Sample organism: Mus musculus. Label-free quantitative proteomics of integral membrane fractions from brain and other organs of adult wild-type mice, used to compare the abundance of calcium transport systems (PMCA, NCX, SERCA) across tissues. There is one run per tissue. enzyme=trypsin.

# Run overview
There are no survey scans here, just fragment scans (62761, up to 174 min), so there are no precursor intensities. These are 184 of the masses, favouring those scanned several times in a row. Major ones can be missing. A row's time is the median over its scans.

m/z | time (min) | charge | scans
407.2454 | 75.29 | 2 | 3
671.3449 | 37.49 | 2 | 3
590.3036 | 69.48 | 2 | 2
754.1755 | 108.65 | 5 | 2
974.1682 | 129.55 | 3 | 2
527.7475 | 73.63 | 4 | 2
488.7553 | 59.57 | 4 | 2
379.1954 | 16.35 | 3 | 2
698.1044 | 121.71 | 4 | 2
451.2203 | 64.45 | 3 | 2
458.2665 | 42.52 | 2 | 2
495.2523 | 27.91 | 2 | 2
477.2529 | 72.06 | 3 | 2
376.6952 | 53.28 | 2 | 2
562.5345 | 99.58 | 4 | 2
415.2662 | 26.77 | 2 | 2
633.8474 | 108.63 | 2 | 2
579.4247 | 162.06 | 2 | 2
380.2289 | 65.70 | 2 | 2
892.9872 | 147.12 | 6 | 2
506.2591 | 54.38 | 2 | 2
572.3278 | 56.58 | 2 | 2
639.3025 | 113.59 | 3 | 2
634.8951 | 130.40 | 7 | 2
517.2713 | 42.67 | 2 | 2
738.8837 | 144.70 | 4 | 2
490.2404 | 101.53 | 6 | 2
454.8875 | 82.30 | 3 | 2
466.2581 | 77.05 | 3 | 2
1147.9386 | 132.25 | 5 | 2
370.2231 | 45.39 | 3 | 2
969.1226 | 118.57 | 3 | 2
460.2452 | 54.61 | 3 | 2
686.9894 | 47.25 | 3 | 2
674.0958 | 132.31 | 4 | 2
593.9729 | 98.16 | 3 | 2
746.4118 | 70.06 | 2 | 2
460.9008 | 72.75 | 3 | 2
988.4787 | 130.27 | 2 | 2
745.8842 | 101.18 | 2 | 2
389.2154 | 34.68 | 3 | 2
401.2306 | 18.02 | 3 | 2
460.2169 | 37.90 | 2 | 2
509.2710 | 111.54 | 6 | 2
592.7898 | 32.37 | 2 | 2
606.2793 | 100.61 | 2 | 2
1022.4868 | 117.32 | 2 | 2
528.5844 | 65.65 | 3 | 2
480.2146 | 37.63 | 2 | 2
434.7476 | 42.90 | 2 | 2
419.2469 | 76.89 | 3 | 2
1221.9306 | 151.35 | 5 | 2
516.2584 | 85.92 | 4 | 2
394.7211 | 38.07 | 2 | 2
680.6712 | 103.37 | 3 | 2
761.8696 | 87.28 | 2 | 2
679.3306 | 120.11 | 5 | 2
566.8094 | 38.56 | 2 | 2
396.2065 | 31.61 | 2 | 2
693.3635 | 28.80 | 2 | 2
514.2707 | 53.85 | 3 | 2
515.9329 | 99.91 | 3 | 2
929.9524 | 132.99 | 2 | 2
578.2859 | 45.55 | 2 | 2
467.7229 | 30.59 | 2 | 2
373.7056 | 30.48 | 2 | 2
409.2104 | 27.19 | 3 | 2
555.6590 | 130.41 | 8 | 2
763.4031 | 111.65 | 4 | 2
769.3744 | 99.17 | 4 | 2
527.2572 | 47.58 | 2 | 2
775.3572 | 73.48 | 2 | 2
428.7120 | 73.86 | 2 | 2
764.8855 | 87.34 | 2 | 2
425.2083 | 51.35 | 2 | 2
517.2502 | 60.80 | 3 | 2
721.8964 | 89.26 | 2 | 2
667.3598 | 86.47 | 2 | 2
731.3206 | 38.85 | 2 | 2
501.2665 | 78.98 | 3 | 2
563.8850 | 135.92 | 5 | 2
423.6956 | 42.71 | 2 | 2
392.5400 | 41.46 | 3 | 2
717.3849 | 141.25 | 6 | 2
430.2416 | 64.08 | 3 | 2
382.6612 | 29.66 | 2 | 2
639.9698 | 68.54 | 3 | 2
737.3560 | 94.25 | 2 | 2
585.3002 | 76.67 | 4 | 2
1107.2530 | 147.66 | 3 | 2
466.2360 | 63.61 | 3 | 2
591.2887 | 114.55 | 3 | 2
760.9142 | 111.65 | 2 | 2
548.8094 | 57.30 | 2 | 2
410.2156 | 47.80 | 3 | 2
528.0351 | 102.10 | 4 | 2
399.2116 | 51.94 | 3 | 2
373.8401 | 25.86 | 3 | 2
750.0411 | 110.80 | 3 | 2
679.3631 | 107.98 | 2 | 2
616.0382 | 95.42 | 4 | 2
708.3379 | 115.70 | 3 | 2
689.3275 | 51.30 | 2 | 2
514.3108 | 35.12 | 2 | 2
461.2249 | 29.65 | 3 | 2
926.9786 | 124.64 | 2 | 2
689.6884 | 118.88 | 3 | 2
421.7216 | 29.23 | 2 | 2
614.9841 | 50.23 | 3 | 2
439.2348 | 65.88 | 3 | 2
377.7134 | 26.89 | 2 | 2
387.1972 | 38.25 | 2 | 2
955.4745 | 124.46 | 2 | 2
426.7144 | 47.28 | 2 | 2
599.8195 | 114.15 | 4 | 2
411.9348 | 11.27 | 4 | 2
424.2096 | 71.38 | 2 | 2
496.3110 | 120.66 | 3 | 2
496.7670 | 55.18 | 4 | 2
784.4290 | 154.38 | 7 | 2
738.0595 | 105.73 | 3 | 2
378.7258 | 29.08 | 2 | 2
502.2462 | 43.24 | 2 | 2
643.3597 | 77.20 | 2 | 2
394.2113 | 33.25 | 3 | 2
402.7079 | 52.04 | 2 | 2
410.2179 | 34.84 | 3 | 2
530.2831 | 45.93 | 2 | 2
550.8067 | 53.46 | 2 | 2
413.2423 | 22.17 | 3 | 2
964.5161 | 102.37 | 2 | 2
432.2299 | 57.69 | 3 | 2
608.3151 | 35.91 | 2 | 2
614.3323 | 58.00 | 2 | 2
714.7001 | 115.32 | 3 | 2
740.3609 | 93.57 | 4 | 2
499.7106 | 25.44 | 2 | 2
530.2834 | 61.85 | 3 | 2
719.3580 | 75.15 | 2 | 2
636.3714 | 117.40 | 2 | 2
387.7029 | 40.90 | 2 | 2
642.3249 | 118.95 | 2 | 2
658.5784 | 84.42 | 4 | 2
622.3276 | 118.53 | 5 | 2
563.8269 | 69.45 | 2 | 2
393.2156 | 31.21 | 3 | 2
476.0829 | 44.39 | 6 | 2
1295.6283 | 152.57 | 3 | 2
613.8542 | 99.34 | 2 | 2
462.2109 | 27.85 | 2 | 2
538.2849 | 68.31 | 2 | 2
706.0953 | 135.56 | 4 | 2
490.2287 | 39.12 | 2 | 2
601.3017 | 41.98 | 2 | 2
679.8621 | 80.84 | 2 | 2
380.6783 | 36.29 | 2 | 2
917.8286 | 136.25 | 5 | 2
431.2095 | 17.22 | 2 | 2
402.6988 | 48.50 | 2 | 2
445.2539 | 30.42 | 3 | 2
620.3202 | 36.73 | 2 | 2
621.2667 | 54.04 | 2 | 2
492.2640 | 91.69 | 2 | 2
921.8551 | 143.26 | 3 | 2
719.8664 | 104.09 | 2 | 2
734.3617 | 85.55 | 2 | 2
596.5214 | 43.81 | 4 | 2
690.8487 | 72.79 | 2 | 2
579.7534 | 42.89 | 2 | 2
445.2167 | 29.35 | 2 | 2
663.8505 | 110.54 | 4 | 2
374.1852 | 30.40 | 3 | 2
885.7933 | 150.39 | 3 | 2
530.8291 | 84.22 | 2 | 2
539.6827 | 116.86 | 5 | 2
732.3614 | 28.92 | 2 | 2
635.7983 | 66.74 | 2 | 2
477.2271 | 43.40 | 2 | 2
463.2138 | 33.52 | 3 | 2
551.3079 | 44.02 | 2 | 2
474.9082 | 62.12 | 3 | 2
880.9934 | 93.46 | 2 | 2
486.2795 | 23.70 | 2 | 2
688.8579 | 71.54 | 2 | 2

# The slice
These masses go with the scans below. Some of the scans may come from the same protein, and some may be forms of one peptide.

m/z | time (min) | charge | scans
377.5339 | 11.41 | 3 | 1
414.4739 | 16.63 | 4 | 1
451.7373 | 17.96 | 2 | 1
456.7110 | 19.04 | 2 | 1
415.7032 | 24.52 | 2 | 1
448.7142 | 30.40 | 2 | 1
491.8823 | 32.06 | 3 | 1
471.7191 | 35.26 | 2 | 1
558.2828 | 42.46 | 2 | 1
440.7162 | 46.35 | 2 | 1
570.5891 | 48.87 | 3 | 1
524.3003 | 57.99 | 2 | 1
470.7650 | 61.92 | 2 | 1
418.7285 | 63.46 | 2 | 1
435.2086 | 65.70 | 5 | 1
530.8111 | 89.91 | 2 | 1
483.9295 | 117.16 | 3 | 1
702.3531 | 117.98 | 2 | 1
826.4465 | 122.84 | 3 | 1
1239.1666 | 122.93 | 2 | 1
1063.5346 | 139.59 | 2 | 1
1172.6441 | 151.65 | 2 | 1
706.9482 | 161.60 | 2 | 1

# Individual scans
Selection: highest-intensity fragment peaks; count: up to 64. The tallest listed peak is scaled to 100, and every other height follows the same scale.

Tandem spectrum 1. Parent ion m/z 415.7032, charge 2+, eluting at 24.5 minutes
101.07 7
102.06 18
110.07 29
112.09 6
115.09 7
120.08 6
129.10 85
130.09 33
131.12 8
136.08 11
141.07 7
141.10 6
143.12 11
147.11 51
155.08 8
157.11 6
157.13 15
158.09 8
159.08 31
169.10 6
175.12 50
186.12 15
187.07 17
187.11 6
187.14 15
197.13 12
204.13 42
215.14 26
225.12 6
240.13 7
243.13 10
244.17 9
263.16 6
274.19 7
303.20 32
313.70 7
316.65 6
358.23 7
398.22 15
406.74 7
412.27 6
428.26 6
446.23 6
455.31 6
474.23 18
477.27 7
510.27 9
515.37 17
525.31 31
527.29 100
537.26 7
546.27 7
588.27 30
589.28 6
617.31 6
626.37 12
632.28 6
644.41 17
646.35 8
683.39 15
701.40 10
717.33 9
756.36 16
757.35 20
First choice: TGTPSDPR (weak, 40%)
From: Catenin delta-1 (Ctnnd1, P30999), if the peptide is right
What each peak is: 175.12 y1; 159.08 b2; 474.23 y4; 158.09 y1-NH3; 141.07 b2-H2O; 112.09 R-NH3 immonium; 157.11 y1-H2O

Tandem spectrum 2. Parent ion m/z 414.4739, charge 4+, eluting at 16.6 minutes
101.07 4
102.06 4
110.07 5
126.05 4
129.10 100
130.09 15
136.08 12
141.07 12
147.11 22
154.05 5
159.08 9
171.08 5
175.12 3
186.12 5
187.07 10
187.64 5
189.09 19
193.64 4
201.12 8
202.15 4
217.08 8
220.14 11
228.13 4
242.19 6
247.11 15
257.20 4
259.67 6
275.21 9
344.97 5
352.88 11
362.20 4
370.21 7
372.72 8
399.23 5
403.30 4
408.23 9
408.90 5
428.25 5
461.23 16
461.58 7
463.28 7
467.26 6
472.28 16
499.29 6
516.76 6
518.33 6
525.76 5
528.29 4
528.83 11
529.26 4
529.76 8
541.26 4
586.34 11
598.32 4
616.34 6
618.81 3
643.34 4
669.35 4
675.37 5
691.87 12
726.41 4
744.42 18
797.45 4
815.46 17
First choice: SGKPPLQNN[+0.9840]EKEGKK (very weak, 25%); SGKPPLQN[+0.9840]NEKEGKK (very weak, 25%); SGKPPLQ[+0.9840]NNEKEGKK (very weak, 10%)
From: ATP-binding cassette sub-family D member 3 (Abcd3, P55096), if the peptide is right
What each peak is (top candidate): 129.10 y1-H2O; 147.11 y1; 130.09 y1-NH3; 691.87 y12++; 275.21 y2; 529.76 y9-NH3++; 370.21 b4; 461.58 y12+++; 467.26 b5; 643.34 y11++; 257.20 y2-H2O; 529.26 y9-H2O++; 102.06 E immonium; 101.07 Q immonium

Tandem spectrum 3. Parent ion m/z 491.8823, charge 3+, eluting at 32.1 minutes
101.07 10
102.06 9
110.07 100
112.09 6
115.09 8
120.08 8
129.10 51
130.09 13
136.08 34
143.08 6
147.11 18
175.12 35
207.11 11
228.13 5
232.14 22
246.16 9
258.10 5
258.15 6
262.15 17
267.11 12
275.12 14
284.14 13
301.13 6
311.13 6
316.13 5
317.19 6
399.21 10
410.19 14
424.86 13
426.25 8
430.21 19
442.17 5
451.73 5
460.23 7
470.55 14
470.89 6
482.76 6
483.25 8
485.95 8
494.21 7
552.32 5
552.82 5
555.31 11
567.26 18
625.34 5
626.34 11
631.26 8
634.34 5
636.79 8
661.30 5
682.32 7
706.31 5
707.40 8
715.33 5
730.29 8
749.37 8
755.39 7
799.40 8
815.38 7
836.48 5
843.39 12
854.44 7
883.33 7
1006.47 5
First choice: HHEYYLHM[+15.9949]DGR (very strong, 99%)
From: ATP-binding cassette sub-family D member 3 (Abcd3, P55096)
What each peak is: 110.07 H immonium; 175.12 y1; 136.08 Y immonium; 232.14 y2; 567.26 y5-CH4SO; 470.55 parent-CH4SO+++; 275.12 b2; 284.14 y5-CH4SO++; 843.39 b6; 102.06 E immonium; 730.29 b5; 631.26 y5; 494.21 y4; 815.38 a6; 112.09 R-NH3 immonium; 316.13 y5++; 1006.47 y8-CH4SO

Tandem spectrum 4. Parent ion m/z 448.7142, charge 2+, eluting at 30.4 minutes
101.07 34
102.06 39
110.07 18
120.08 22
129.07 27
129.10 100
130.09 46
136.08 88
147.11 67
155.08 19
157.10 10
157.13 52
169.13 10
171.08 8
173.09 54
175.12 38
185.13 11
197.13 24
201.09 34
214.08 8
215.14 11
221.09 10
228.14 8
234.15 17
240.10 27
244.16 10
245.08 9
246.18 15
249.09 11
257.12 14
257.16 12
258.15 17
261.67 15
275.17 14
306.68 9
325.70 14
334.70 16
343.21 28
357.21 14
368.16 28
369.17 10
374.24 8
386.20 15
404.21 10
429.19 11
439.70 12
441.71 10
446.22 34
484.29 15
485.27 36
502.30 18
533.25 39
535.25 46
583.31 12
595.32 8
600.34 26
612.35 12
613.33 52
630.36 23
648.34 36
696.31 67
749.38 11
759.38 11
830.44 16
First choice: M[+15.9949]TIMEQK (very strong, 99%)
From: ATP-binding cassette sub-family D member 3 (Abcd3, P55096)
What each peak is: 129.10 y1-H2O; 147.11 y1; 535.25 y4; 130.09 y1-NH3; 102.06 E immonium; 648.34 y5; 101.07 Q immonium; 258.15 y2-NH3; 386.20 y3-H2O; 275.17 y2; 257.16 y2-H2O; 439.70 parent-H2O++; 249.09 b2; 749.38 y6; 221.09 a2; 404.21 y3
Likely co-fragmented peptide: KKVDELQQQVK (3+, m/z 448.26): 246.18 y2; 374.24 y3; 502.30 y4; 600.34 b5; 630.36 y5

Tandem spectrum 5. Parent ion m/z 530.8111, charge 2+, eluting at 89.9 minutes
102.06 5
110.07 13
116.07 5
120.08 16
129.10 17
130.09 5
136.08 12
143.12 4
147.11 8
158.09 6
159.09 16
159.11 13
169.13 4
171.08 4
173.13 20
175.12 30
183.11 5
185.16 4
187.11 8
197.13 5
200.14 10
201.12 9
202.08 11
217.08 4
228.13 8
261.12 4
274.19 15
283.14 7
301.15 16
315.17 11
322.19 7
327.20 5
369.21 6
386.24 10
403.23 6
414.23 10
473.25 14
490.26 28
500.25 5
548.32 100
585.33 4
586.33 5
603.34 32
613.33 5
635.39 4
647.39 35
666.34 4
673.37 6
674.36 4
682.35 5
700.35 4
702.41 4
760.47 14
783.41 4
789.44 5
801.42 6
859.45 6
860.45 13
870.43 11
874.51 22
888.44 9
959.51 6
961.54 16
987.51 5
First choice: VSNLVPYLR (very strong, 99%)
From: ATP-binding cassette sub-family G member 1 (Abcg1, Q64343)
What each peak is: 548.32 y4; 647.39 y5; 175.12 y1; 874.51 y7; 301.15 b3; 961.54 y8; 760.47 y6; 159.11 a2; 136.08 Y immonium; 315.17 int(SNL); 202.08 int(SN); 414.23 b4; 200.14 int(NL-CO); 386.24 a4; 228.13 int(NL); 187.11 b2; 283.14 b3-H2O; 158.09 y1-NH3; 327.20 int(NLV); 197.13 int(VP); 261.12 int(PY); 169.13 int(VP-CO)

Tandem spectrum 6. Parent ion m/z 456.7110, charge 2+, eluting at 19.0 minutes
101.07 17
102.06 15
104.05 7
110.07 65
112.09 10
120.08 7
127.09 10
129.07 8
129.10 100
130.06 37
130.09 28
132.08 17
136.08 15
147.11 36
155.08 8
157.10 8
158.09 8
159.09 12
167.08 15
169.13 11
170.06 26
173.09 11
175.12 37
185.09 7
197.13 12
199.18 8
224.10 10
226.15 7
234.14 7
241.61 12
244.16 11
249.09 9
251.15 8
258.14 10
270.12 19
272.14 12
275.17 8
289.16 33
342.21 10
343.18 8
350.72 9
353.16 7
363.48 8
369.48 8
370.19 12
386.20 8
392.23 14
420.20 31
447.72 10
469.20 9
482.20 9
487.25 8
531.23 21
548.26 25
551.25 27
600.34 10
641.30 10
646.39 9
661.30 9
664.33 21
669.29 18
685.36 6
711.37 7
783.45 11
Compared with scan 4, the neutral mass is about 15.99 Da heavier. Recurring here: scan 4's b2, y1 and y2. Shifted by that mass: scan 4's y4 to 551.25, y5 to 664.33.
First choice: M[+15.9949]TIM[+15.9949]EQK (very strong, 98%)
From: ATP-binding cassette sub-family D member 3 (Abcd3, P55096)
What each peak is: 129.10 y1-H2O; 147.11 y1; 130.09 y1-NH3; 551.25 y4; 664.33 y5; 101.07 Q immonium; 102.06 E immonium; 258.14 y2-NH3; 600.34 y5-CH4SO; 249.09 b2; 275.17 y2; 386.20 y3-H2O; 487.25 y4-CH4SO; 104.05 M immonium; 185.09 b2-CH4SO

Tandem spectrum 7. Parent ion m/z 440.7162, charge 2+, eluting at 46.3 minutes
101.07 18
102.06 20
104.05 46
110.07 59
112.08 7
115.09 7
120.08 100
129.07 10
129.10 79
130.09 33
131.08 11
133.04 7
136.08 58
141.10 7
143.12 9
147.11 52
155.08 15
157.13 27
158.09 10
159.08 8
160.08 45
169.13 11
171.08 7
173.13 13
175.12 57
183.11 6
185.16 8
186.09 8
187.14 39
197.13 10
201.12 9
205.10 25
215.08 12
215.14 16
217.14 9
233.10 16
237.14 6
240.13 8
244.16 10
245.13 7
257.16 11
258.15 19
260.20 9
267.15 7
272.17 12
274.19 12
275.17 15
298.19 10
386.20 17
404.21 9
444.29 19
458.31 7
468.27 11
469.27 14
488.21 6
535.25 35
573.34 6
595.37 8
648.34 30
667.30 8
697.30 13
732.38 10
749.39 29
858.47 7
Relative to scan 4, the neutral mass is about 16.00 Da lighter. The peaks in common include that scan's y1, y2, y3, y4, y5 and y6. Moved by the same mass: that scan's b2 to 233.10.
First choice: MTIMEQK (very strong, 99%)
From: ATP-binding cassette sub-family D member 3 (Abcd3, P55096)
What each peak is: 129.10 y1-H2O; 147.11 y1; 104.05 M immonium; 535.25 y4; 130.09 y1-NH3; 648.34 y5; 749.39 y6; 205.10 a2; 102.06 E immonium; 258.15 y2-NH3; 101.07 Q immonium; 386.20 y3-H2O; 233.10 b2; 275.17 y2; 215.08 b2-H2O; 257.16 y2-H2O; 404.21 y3

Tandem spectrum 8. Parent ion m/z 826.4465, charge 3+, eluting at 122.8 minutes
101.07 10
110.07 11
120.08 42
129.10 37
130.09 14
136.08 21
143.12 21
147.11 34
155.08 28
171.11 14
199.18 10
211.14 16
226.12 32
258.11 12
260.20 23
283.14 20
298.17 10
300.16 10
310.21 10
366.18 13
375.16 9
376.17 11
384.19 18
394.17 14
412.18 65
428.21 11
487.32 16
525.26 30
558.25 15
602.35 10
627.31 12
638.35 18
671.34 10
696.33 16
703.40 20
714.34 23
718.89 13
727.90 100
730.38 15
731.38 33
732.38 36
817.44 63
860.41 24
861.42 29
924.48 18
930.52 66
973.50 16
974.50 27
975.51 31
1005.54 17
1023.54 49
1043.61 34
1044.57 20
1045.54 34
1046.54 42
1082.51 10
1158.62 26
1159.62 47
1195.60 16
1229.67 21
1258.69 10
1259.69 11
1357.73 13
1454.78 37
First choice: GIEGAQASPLVPGAGEIINTDNIIK (very strong, 99%)
From: ATP-binding cassette sub-family D member 3 (Abcd3, P55096)
What each peak is: 727.90 y14++; 930.52 y8; 412.18 int(PGAGE); 817.44 y7; 1023.54 b11; 129.10 y1-H2O; 1454.78 y14; 1043.61 y9; 147.11 y1; 226.12 int(PGA); 525.26 int(PGAGEI); 155.08 int(PG); 714.34 b8; 260.20 y2; 1229.67 y11; 143.12 a2; 703.40 y6; 283.14 int(PGAG); 924.48 b10; 384.19 int(QASP); 1005.54 b11-H2O; 487.32 y4; 696.33 b8-H2O; 211.14 int(PL); 171.11 b2; 130.09 y1-NH3; 718.89 y14-H2O++; 1357.73 y13; 627.31 b7; 258.11 int(EGA); 428.21 b5; 602.35 y5; 101.07 Q immonium; 300.16 b3; 310.21 int(PLV); 298.17 int(SPL)

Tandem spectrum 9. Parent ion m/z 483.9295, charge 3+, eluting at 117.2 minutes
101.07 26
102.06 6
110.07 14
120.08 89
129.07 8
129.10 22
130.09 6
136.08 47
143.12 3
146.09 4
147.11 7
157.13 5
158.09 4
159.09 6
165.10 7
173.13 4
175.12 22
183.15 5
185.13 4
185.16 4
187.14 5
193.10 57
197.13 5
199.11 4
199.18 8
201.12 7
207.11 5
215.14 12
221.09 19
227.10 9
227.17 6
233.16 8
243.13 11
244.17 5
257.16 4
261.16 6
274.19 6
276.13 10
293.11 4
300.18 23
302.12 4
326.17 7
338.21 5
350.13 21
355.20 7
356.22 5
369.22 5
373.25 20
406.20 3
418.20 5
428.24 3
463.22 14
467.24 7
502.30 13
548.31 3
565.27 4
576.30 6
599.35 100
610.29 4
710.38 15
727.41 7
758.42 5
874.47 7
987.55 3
First choice: GYELLFQPEVVR (very strong, 99%)
From: Catenin delta-1 (Ctnnd1, P30999)
What each peak is: 599.35 y5; 120.08 F immonium; 193.10 a2; 136.08 Y immonium; 101.07 Q immonium; 300.18 y5++; 175.12 y1; 350.13 b3; 373.25 y3; 221.09 b2; 710.38 y6-NH3; 463.22 b4; 502.30 y4; 215.14 int(EL-CO); 243.13 int(EL); 276.13 int(FQ); 227.10 int(PE); 233.16 int(LF-CO); 199.18 int(LL-CO); 874.47 y7; 727.41 y6; 326.17 int(PEV); 355.20 y6-H2O++; 274.19 y2; 261.16 int(LF); 576.30 b5; 102.06 E immonium; 227.17 int(LL); 199.11 int(PE-CO); 257.16 y2-NH3; 158.09 y1-NH3; 293.11 int(YE); 548.31 a5; 406.20 int(YEL)

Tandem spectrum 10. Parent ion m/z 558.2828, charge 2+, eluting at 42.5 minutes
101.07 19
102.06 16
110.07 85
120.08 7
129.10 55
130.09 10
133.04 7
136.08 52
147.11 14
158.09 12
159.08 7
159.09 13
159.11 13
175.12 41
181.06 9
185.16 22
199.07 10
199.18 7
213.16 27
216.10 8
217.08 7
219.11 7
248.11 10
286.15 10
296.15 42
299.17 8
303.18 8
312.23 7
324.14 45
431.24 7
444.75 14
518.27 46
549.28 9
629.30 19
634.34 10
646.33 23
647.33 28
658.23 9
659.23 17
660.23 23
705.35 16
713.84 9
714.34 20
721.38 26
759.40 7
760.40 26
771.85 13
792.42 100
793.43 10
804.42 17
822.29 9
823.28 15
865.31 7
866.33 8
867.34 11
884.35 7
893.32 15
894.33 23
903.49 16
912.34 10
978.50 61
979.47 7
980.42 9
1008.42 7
First choice: HWASTGTSLR (strong, 90%)
From: Hereditary hemochromatosis protein homolog (Hfe, P70387)
What each peak is: 792.42 y8; 110.07 H immonium; 978.50 y9; 324.14 b2; 296.15 a2; 175.12 y1; 721.38 y7; 159.09 W immonium; 158.09 y1-NH3; 549.28 parent-H2O++
Likely co-fragmented peptide: VLVVTQGSNAK (2+, m/z 558.32): 147.11 y1; 213.16 b2; 312.23 b3; 705.35 y7; 804.42 y8; 903.49 y9

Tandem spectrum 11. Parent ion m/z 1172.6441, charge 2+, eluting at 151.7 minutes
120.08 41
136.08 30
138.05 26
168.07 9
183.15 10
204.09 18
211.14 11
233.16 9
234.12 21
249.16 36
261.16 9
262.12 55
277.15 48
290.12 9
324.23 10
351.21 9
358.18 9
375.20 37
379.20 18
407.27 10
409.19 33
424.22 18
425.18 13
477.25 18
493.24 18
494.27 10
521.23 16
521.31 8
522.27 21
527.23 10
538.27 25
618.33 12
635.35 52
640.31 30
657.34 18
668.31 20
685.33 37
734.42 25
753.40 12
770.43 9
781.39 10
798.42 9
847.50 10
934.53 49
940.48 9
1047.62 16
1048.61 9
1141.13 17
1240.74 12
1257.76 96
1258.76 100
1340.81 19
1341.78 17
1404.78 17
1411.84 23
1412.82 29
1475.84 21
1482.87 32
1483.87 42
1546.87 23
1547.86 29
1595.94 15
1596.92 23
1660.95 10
First choice: YLFNFIAAM[+15.9949]PLISLVNNFLK (very strong, 99%)
From: ATP-binding cassette sub-family D member 3 (Abcd3, P55096)
What each peak is: 1258.76 y11 isotope; 1257.76 y11; 262.12 int(FN); 635.35 y5; 934.53 y8; 277.15 b2; 1483.87 y14-CH4SO isotope; 120.08 F immonium; 685.33 b5; 375.20 int(LFN); 249.16 a2; 409.19 int(FNF); 1482.87 y14-CH4SO; 136.08 Y immonium; 1547.86 y14 isotope; 538.27 b4; 734.42 y6; 1546.87 y14; 1475.84 y13; 234.12 int(FN-CO); 668.31 b5-NH3; 657.34 a5; 424.22 b3; 1404.78 y12; 1047.62 y9; 1240.74 y11-NH3; 618.33 y5-NH3; 211.14 int(PL); 183.15 int(PL-CO); 324.23 int(PLI); 407.27 y3; 781.39 b6-NH3; 847.50 y7; 233.16 int(LF-CO); 798.42 b6; 770.43 a6; 261.16 int(LF); 940.48 b8; 290.12 int(AAM[+15.9949]); 521.31 y4

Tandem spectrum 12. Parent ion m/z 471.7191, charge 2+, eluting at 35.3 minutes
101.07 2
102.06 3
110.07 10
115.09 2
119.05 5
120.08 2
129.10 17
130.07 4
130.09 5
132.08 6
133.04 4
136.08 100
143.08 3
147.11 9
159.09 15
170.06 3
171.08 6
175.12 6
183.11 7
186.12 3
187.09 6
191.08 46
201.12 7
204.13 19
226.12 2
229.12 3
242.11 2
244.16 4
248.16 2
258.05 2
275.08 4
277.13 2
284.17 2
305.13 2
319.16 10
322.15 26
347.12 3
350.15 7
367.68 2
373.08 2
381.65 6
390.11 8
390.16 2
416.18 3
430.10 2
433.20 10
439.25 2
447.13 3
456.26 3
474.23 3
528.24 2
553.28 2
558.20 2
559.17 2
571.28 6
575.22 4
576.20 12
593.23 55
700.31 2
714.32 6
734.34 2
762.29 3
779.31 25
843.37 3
First choice: VEWDEHK (strong, 90%)
From: Hereditary hemochromatosis protein homolog (Hfe, P70387)
What each peak is: 129.10 y1-H2O; 159.09 W immonium; 110.07 H immonium; 147.11 y1; 201.12 a2; 714.32 y5; 130.09 y1-NH3; 102.06 E immonium; 229.12 b2; 284.17 y2; 528.24 y4
Likely co-fragmented peptide: YWC[+57.0215]NDGK (2+, m/z 471.69): 204.13 y2; 319.16 y3; 350.15 b2; 433.20 y4; 593.23 y5; 779.31 y6

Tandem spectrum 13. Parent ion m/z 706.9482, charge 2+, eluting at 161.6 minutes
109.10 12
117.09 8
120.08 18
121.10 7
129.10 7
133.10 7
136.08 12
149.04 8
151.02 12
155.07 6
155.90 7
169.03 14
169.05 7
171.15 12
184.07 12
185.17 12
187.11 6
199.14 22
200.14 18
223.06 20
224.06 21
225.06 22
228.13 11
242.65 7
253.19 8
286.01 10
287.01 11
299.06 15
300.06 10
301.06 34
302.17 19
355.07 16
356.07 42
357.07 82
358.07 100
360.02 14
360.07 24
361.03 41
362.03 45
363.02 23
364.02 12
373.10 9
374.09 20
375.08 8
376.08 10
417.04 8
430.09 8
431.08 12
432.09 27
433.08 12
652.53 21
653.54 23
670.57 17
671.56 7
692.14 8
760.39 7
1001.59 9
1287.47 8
First choice: unassigned

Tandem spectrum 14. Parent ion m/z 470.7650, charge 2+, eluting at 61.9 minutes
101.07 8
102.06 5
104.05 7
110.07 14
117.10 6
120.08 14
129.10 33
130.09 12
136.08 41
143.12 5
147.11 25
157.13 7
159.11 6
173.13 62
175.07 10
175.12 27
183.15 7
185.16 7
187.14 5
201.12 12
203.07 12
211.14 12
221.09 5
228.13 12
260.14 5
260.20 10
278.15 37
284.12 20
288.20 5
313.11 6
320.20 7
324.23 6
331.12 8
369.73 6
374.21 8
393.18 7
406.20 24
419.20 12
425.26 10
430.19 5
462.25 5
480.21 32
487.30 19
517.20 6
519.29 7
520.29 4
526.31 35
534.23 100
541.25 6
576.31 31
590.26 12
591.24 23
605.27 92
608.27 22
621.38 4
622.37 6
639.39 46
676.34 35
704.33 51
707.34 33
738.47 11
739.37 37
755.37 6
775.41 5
First choice: DSVLTHLR (very strong, 99%)
From: ATP-binding cassette sub-family G member 1 (Abcg1, Q64343)
What each peak is: 639.39 y5; 526.31 y4; 175.12 y1; 284.12 b3-H2O; 110.07 H immonium; 203.07 b2; 738.47 y6; 425.26 y3; 175.07 a2; 320.20 y5++; 369.73 y6++; 622.37 y5-NH3; 288.20 y2; 462.25 parent-NH3++; 621.38 y5-H2O
Likely co-fragmented peptide: RFDDAVVQSDMK (3+, m/z 470.89): 147.11 y1; 278.15 y2; 393.18 y3; 419.20 b3; 480.21 y4; 534.23 b4; 605.27 b5; 608.27 y5; 704.33 b6; 707.34 y6

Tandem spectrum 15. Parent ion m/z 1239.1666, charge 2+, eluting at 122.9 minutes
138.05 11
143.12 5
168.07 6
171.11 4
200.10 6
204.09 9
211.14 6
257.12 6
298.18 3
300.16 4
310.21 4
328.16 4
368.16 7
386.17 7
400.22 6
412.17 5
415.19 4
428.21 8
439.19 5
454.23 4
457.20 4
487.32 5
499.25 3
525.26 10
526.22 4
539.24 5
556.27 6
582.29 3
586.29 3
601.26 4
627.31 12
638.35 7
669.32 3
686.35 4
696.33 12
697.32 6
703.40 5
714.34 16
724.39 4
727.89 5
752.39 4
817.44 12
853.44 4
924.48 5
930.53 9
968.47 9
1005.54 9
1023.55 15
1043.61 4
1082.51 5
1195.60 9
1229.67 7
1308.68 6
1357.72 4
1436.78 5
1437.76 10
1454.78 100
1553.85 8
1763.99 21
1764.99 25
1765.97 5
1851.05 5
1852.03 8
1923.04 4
Same neutral mass as scan 8, at another charge and at about the same time. The peaks in common include that scan's y4, y6, y7, y8, y9, y11, y14 and y14++.
First choice: GIEGAQASPLVPGAGEIINTDNIIK (very strong, 99%)
From: ATP-binding cassette sub-family D member 3 (Abcd3, P55096)
What each peak is: 1454.78 y14; 1764.99 y17 isotope; 1763.99 y17; 714.34 b8; 1023.55 b11; 817.44 y7; 627.31 b7; 696.33 b8-H2O; 1437.76 y14-NH3; 525.26 int(PGAGEI); 1005.54 b11-H2O; 930.53 y8; 428.21 b5; 1553.85 y15; 386.17 int(EGAQ); 1229.67 y11; 257.12 int(GAQ); 556.27 b6; 697.32 b8-NH3; 211.14 int(PL); 400.22 a5; 200.10 int(AQ); 487.32 y4; 924.48 b10; 1436.78 y14-H2O; 727.89 y14++; 539.24 b6-NH3; 703.40 y6; 143.12 a2; 1043.61 y9; 300.16 b3; 310.21 int(PLV); 328.16 int(GAQA); 171.11 b2; 686.35 a8; 298.18 int(SPL)

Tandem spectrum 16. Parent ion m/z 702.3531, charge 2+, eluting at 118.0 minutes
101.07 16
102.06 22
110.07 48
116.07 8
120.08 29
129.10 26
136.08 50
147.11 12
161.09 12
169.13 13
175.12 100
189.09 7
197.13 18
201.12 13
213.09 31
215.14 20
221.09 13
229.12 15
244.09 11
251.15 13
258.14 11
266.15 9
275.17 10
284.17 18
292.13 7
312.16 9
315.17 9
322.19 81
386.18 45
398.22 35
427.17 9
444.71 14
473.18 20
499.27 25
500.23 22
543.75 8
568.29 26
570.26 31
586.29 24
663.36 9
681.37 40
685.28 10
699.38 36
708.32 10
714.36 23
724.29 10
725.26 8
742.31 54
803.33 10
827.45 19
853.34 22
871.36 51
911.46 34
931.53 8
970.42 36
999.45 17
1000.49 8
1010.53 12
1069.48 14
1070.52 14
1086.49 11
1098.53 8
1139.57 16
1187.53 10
First choice: YGLNELKLC[+47.9847]FR (strong, 90%)
From: ATP-binding cassette sub-family D member 3 (Abcd3, P55096)
What each peak is: 175.12 y1; 322.19 y2; 136.08 Y immonium; 120.08 F immonium; 714.36 y5; 102.06 E immonium; 473.18 y3; 827.45 y6; 1070.52 y8; 221.09 b2; 931.53 b8

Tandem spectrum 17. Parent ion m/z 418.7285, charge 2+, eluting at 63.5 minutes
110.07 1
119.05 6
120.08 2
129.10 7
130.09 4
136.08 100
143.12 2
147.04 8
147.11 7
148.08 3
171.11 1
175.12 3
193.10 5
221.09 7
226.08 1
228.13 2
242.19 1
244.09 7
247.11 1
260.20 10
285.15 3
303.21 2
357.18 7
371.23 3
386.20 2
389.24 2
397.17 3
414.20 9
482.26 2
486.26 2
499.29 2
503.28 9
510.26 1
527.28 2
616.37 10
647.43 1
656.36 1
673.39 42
Against scan 16, this peptide measures about 567.25 Da lighter. The peaks in common include scan 16's b2. Moved by the same mass: that scan's y5 to 147.11 (y1 here), y6 to 260.20 (y2 here), y8 to 503.28 (y4 here).
First choice: YGLNELK (very strong, 99%)
From: ATP-binding cassette sub-family D member 3 (Abcd3, P55096)
What each peak is: 136.08 Y immonium; 673.39 y6; 616.37 y5; 260.20 y2; 414.20 int(GLNE); 503.28 y4; 147.11 y1; 244.09 int(NE); 221.09 b2; 357.18 int(LNE); 129.10 y1-H2O; 193.10 a2; 130.09 y1-NH3; 371.23 y3-H2O; 285.15 int(GLN); 389.24 y3; 486.26 y4-NH3; 143.12 int(GL-CO); 228.13 int(LN); 226.08 int(NE-H2O); 656.36 y6-NH3; 171.11 int(GL); 242.19 y2-H2O

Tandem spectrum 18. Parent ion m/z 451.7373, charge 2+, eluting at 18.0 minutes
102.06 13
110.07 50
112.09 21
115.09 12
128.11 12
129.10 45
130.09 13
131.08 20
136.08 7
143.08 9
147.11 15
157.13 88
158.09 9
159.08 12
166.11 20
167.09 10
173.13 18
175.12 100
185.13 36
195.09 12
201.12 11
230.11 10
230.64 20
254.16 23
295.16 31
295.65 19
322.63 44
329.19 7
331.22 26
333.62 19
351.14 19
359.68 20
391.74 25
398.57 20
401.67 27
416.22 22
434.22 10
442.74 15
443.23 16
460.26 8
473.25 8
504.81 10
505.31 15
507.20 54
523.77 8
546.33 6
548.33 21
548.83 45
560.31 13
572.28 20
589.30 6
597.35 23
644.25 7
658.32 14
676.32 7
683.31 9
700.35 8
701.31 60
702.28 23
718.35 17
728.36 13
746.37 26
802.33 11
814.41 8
First choice: ALEEERR (very strong, 99%)
From: Catenin delta-1 (Ctnnd1, P30999) (or a close relative)
What each peak is: 175.12 y1; 157.13 a2; 185.13 b2; 295.16 y4++; 331.22 y2; 416.22 y6++; 112.09 R-NH3 immonium; 572.28 y4-NH3; 359.68 y5++; 718.35 y5; 443.23 parent-NH3++; 728.36 b6; 102.06 E immonium; 158.09 y1-NH3; 460.26 y3; 814.41 y6-NH3; 589.30 y4

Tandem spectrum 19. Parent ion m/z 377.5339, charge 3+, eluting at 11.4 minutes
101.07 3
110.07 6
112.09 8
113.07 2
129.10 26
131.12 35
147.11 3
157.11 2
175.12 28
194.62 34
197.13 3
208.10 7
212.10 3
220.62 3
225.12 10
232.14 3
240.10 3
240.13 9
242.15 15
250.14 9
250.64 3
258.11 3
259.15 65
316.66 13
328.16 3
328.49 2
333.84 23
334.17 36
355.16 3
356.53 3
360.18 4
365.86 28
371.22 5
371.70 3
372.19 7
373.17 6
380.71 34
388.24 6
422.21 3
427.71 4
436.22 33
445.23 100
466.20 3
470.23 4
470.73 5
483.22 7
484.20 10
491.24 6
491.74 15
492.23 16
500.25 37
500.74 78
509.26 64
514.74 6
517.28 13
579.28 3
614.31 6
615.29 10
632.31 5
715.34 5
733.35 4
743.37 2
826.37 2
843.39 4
First choice: LQEKDEGRR (very strong, 99%)
From: ATP-binding cassette sub-family G member 1 (Abcg1, Q64343)
What each peak is: 445.23 y7++; 500.74 y8-NH3++; 259.15 y4++; 509.26 y8++; 500.25 y4-NH3; 380.71 y6++; 194.62 y3++; 436.22 y7-H2O++; 175.12 y1; 242.15 b2; 517.28 y4; 316.66 y5++; 225.12 b2-NH3; 615.29 y5-NH3; 250.14 y4-H2O++; 112.09 R-NH3 immonium; 372.19 y6-NH3++; 388.24 y3; 614.31 b5; 373.17 int(EKD); 632.31 y5; 371.22 y3-NH3; 470.23 b8-NH3++; 355.16 int(EKD-H2O); 240.10 int(QE-H2O); 258.11 int(QE); 101.07 Q immonium; 371.70 y6-H2O++; 157.11 y1-H2O

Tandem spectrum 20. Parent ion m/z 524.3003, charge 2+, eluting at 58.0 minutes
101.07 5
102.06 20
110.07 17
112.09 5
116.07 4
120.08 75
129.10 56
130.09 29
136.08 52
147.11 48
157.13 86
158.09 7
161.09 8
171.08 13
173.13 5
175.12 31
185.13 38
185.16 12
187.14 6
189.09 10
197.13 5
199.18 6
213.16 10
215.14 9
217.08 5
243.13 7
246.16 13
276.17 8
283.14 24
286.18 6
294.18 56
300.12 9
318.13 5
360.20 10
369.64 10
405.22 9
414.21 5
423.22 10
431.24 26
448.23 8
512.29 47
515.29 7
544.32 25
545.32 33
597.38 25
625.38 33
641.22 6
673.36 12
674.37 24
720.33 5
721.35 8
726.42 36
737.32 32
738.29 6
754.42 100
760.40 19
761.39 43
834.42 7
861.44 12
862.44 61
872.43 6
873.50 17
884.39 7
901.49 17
First choice: RAAVNIEFK (very strong, 99%)
From: ATP-binding cassette sub-family G member 1 (Abcg1, Q64343)
What each peak is: 754.42 b7; 120.08 F immonium; 294.18 y2; 129.10 y1-H2O; 147.11 y1; 512.29 b5; 726.42 a7; 625.38 b6; 130.09 y1-NH3; 597.38 a6; 102.06 E immonium; 873.50 a8; 901.49 b8; 423.22 y3; 405.22 y3-H2O; 276.17 y2-H2O; 112.09 R-NH3 immonium

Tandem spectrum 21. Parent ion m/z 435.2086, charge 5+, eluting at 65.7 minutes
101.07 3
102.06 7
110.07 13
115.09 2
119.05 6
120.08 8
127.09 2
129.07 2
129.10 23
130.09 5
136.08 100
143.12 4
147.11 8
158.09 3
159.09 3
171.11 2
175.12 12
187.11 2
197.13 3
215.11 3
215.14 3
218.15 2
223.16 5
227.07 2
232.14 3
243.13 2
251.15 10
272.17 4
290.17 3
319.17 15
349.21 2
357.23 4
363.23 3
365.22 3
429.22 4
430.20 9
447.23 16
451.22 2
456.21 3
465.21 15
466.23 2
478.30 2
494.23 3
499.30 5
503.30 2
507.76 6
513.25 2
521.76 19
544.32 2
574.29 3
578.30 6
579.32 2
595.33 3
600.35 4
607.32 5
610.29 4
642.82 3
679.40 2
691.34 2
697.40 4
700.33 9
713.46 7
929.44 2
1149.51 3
First choice: HLHSTHSELLEDYYQSGR (very strong, 99%)
From: ATP-binding cassette sub-family D member 3 (Abcd3, P55096)
What each peak is: 136.08 Y immonium; 521.76 b9++; 447.23 y4; 319.17 y3; 465.21 b8++; 110.07 H immonium; 175.12 y1; 251.15 b2; 430.20 y4-NH3; 700.33 b12++; 102.06 E immonium; 578.30 b10++; 223.16 a2; 610.29 y5; 429.22 y4-H2O; 215.11 y2-NH3; 642.82 b11++; 232.14 y2; 456.21 b8-H2O++; 158.09 y1-NH3; 101.07 Q immonium; 215.14 int(EL-CO); 243.13 int(EL)

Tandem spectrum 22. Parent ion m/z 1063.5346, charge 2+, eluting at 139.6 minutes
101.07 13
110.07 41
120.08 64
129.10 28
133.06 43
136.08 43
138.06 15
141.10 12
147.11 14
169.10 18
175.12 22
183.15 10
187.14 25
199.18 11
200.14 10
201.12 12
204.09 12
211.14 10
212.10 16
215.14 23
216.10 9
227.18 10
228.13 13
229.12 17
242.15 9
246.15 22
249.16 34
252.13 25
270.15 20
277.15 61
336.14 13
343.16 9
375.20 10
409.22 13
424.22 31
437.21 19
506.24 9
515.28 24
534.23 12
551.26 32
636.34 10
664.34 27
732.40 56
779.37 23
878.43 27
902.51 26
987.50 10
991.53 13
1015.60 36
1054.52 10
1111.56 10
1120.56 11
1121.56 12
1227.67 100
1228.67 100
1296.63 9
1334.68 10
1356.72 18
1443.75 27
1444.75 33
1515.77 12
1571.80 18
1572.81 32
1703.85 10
First choice: YLFMGASEPDLGLPLFEAR (very strong, 99%)
From: Hereditary hemochromatosis protein homolog (Hfe, P70387)
What each peak is: 1228.67 y11 isotope; 1227.67 y11; 120.08 F immonium; 277.15 b2; 732.40 y6; 136.08 Y immonium; 1015.60 y9; 249.16 a2; 1444.75 y13 isotope; 1572.81 y15 isotope; 424.22 b3; 1443.75 y13; 902.51 y8; 175.12 y1; 1356.72 y12; 1571.80 y15; 336.14 int(FMG); 375.20 y3; 1054.52 parent-H2O++; 216.10 int(GAS)

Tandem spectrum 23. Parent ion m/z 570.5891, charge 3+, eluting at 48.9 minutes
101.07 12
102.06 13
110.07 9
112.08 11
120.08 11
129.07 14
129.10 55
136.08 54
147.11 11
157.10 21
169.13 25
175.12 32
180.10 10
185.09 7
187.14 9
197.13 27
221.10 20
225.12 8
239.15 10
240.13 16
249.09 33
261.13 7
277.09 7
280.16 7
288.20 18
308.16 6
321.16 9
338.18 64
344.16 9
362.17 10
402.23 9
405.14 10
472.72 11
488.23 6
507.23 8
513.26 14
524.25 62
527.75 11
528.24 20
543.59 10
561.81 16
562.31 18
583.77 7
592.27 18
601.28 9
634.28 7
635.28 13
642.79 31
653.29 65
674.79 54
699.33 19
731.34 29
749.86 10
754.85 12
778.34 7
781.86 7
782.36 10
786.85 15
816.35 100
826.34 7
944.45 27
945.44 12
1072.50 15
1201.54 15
Compared with scan 6, the neutral mass is about 797.34 Da heavier. Shared peaks include that scan's b2. Shifted by that mass: scan 6's y1 to 944.45 (y7 here), y2 to 1072.50 (y8 here).
First choice: M[+15.9949]TIM[+15.9949]EQKYEGEYR (very strong, 99%)
From: ATP-binding cassette sub-family D member 3 (Abcd3, P55096)
What each peak is: 816.35 y6; 653.29 y5; 338.18 y2; 524.25 y4; 136.08 Y immonium; 674.79 y10++; 249.09 b2; 175.12 y1; 642.79 y10-CH4SO++; 731.34 y11++; 944.45 y7; 528.24 y8-NH3++; 221.10 a2; 699.33 y11-CH4SO++; 592.27 y9-H2O++; 1201.54 y9; 1072.50 y8; 102.06 E immonium; 635.28 y5-H2O; 101.07 Q immonium; 472.72 y7++; 527.75 y8-H2O++; 405.14 int(M[+15.9949]EQ); 749.86 y12-CH4SO++; 362.17 b3; 321.16 y2-NH3; 601.28 y9++; 344.16 b3-H2O; 185.09 b2-CH4SO; 781.86 y12++; 277.09 int(M[+15.9949]E); 261.13 int(IM[+15.9949])

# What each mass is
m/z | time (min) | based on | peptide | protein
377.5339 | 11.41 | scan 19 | LQEKDEGRR | Abcg1
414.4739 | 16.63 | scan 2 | SGKPPLQNN[+0.9840]EKEGKK (only a guess) | Abcd3, if the peptide is right
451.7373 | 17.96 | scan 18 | ALEEERR | Ctnnd1 (or a close relative)
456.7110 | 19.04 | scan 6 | M[+15.9949]TIM[+15.9949]EQK | Abcd3
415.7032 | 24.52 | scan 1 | TGTPSDPR (only a guess) | Ctnnd1, if the peptide is right
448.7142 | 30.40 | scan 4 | M[+15.9949]TIMEQK | Abcd3
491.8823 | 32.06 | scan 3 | HHEYYLHM[+15.9949]DGR | Abcd3
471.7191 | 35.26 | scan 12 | VEWDEHK | Hfe
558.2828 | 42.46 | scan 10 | HWASTGTSLR | Hfe
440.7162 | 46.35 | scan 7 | MTIMEQK | Abcd3
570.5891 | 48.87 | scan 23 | M[+15.9949]TIM[+15.9949]EQKYEGEYR | Abcd3
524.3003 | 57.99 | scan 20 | RAAVNIEFK | Abcg1
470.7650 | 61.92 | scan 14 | DSVLTHLR | Abcg1
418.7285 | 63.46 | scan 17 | YGLNELK | Abcd3
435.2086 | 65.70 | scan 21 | HLHSTHSELLEDYYQSGR | Abcd3
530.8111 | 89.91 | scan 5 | VSNLVPYLR | Abcg1
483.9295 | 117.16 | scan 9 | GYELLFQPEVVR | Ctnnd1
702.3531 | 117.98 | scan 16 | YGLNELKLC[+47.9847]FR | Abcd3
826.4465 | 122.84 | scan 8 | GIEGAQASPLVPGAGEIINTDNIIK | Abcd3
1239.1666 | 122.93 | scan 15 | GIEGAQASPLVPGAGEIINTDNIIK | Abcd3
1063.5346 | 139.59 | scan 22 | YLFMGASEPDLGLPLFEAR | Hfe
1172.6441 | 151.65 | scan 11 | YLFNFIAAM[+15.9949]PLISLVNNFLK | Abcd3
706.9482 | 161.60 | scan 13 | unassigned | -

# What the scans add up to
- Scans 3, 4, 6, 7, 8, 11, 15, 16, 17, 21 and 23: 8 peptides of ATP-binding cassette sub-family D member 3 (Abcd3, P55096). These scans cover residues 125-155, 254-266, 345-362, 417-441 and 632-642 of its 659 residues. Scan 2 may belong here too.
- Scans 5, 14, 19 and 20: 4 peptides of ATP-binding cassette sub-family G member 1 (Abcg1, Q64343). These scans cover residues 72-80, 186-194, 301-309 and 407-414 of its 666 residues.
- Scans 9 and 18: 2 peptides of Catenin delta-1 (Ctnnd1, P30999). These scans cover residues 29-35 and 655-666 of its 938 residues. 1 of the peptides could also come from a close relative. Scan 1 may belong here too.
- Scans 10, 12 and 22: 3 peptides of Hereditary hemochromatosis protein homolog (Hfe, P70387). These scans cover residues 36-54, 179-185 and 227-236 of its 359 residues.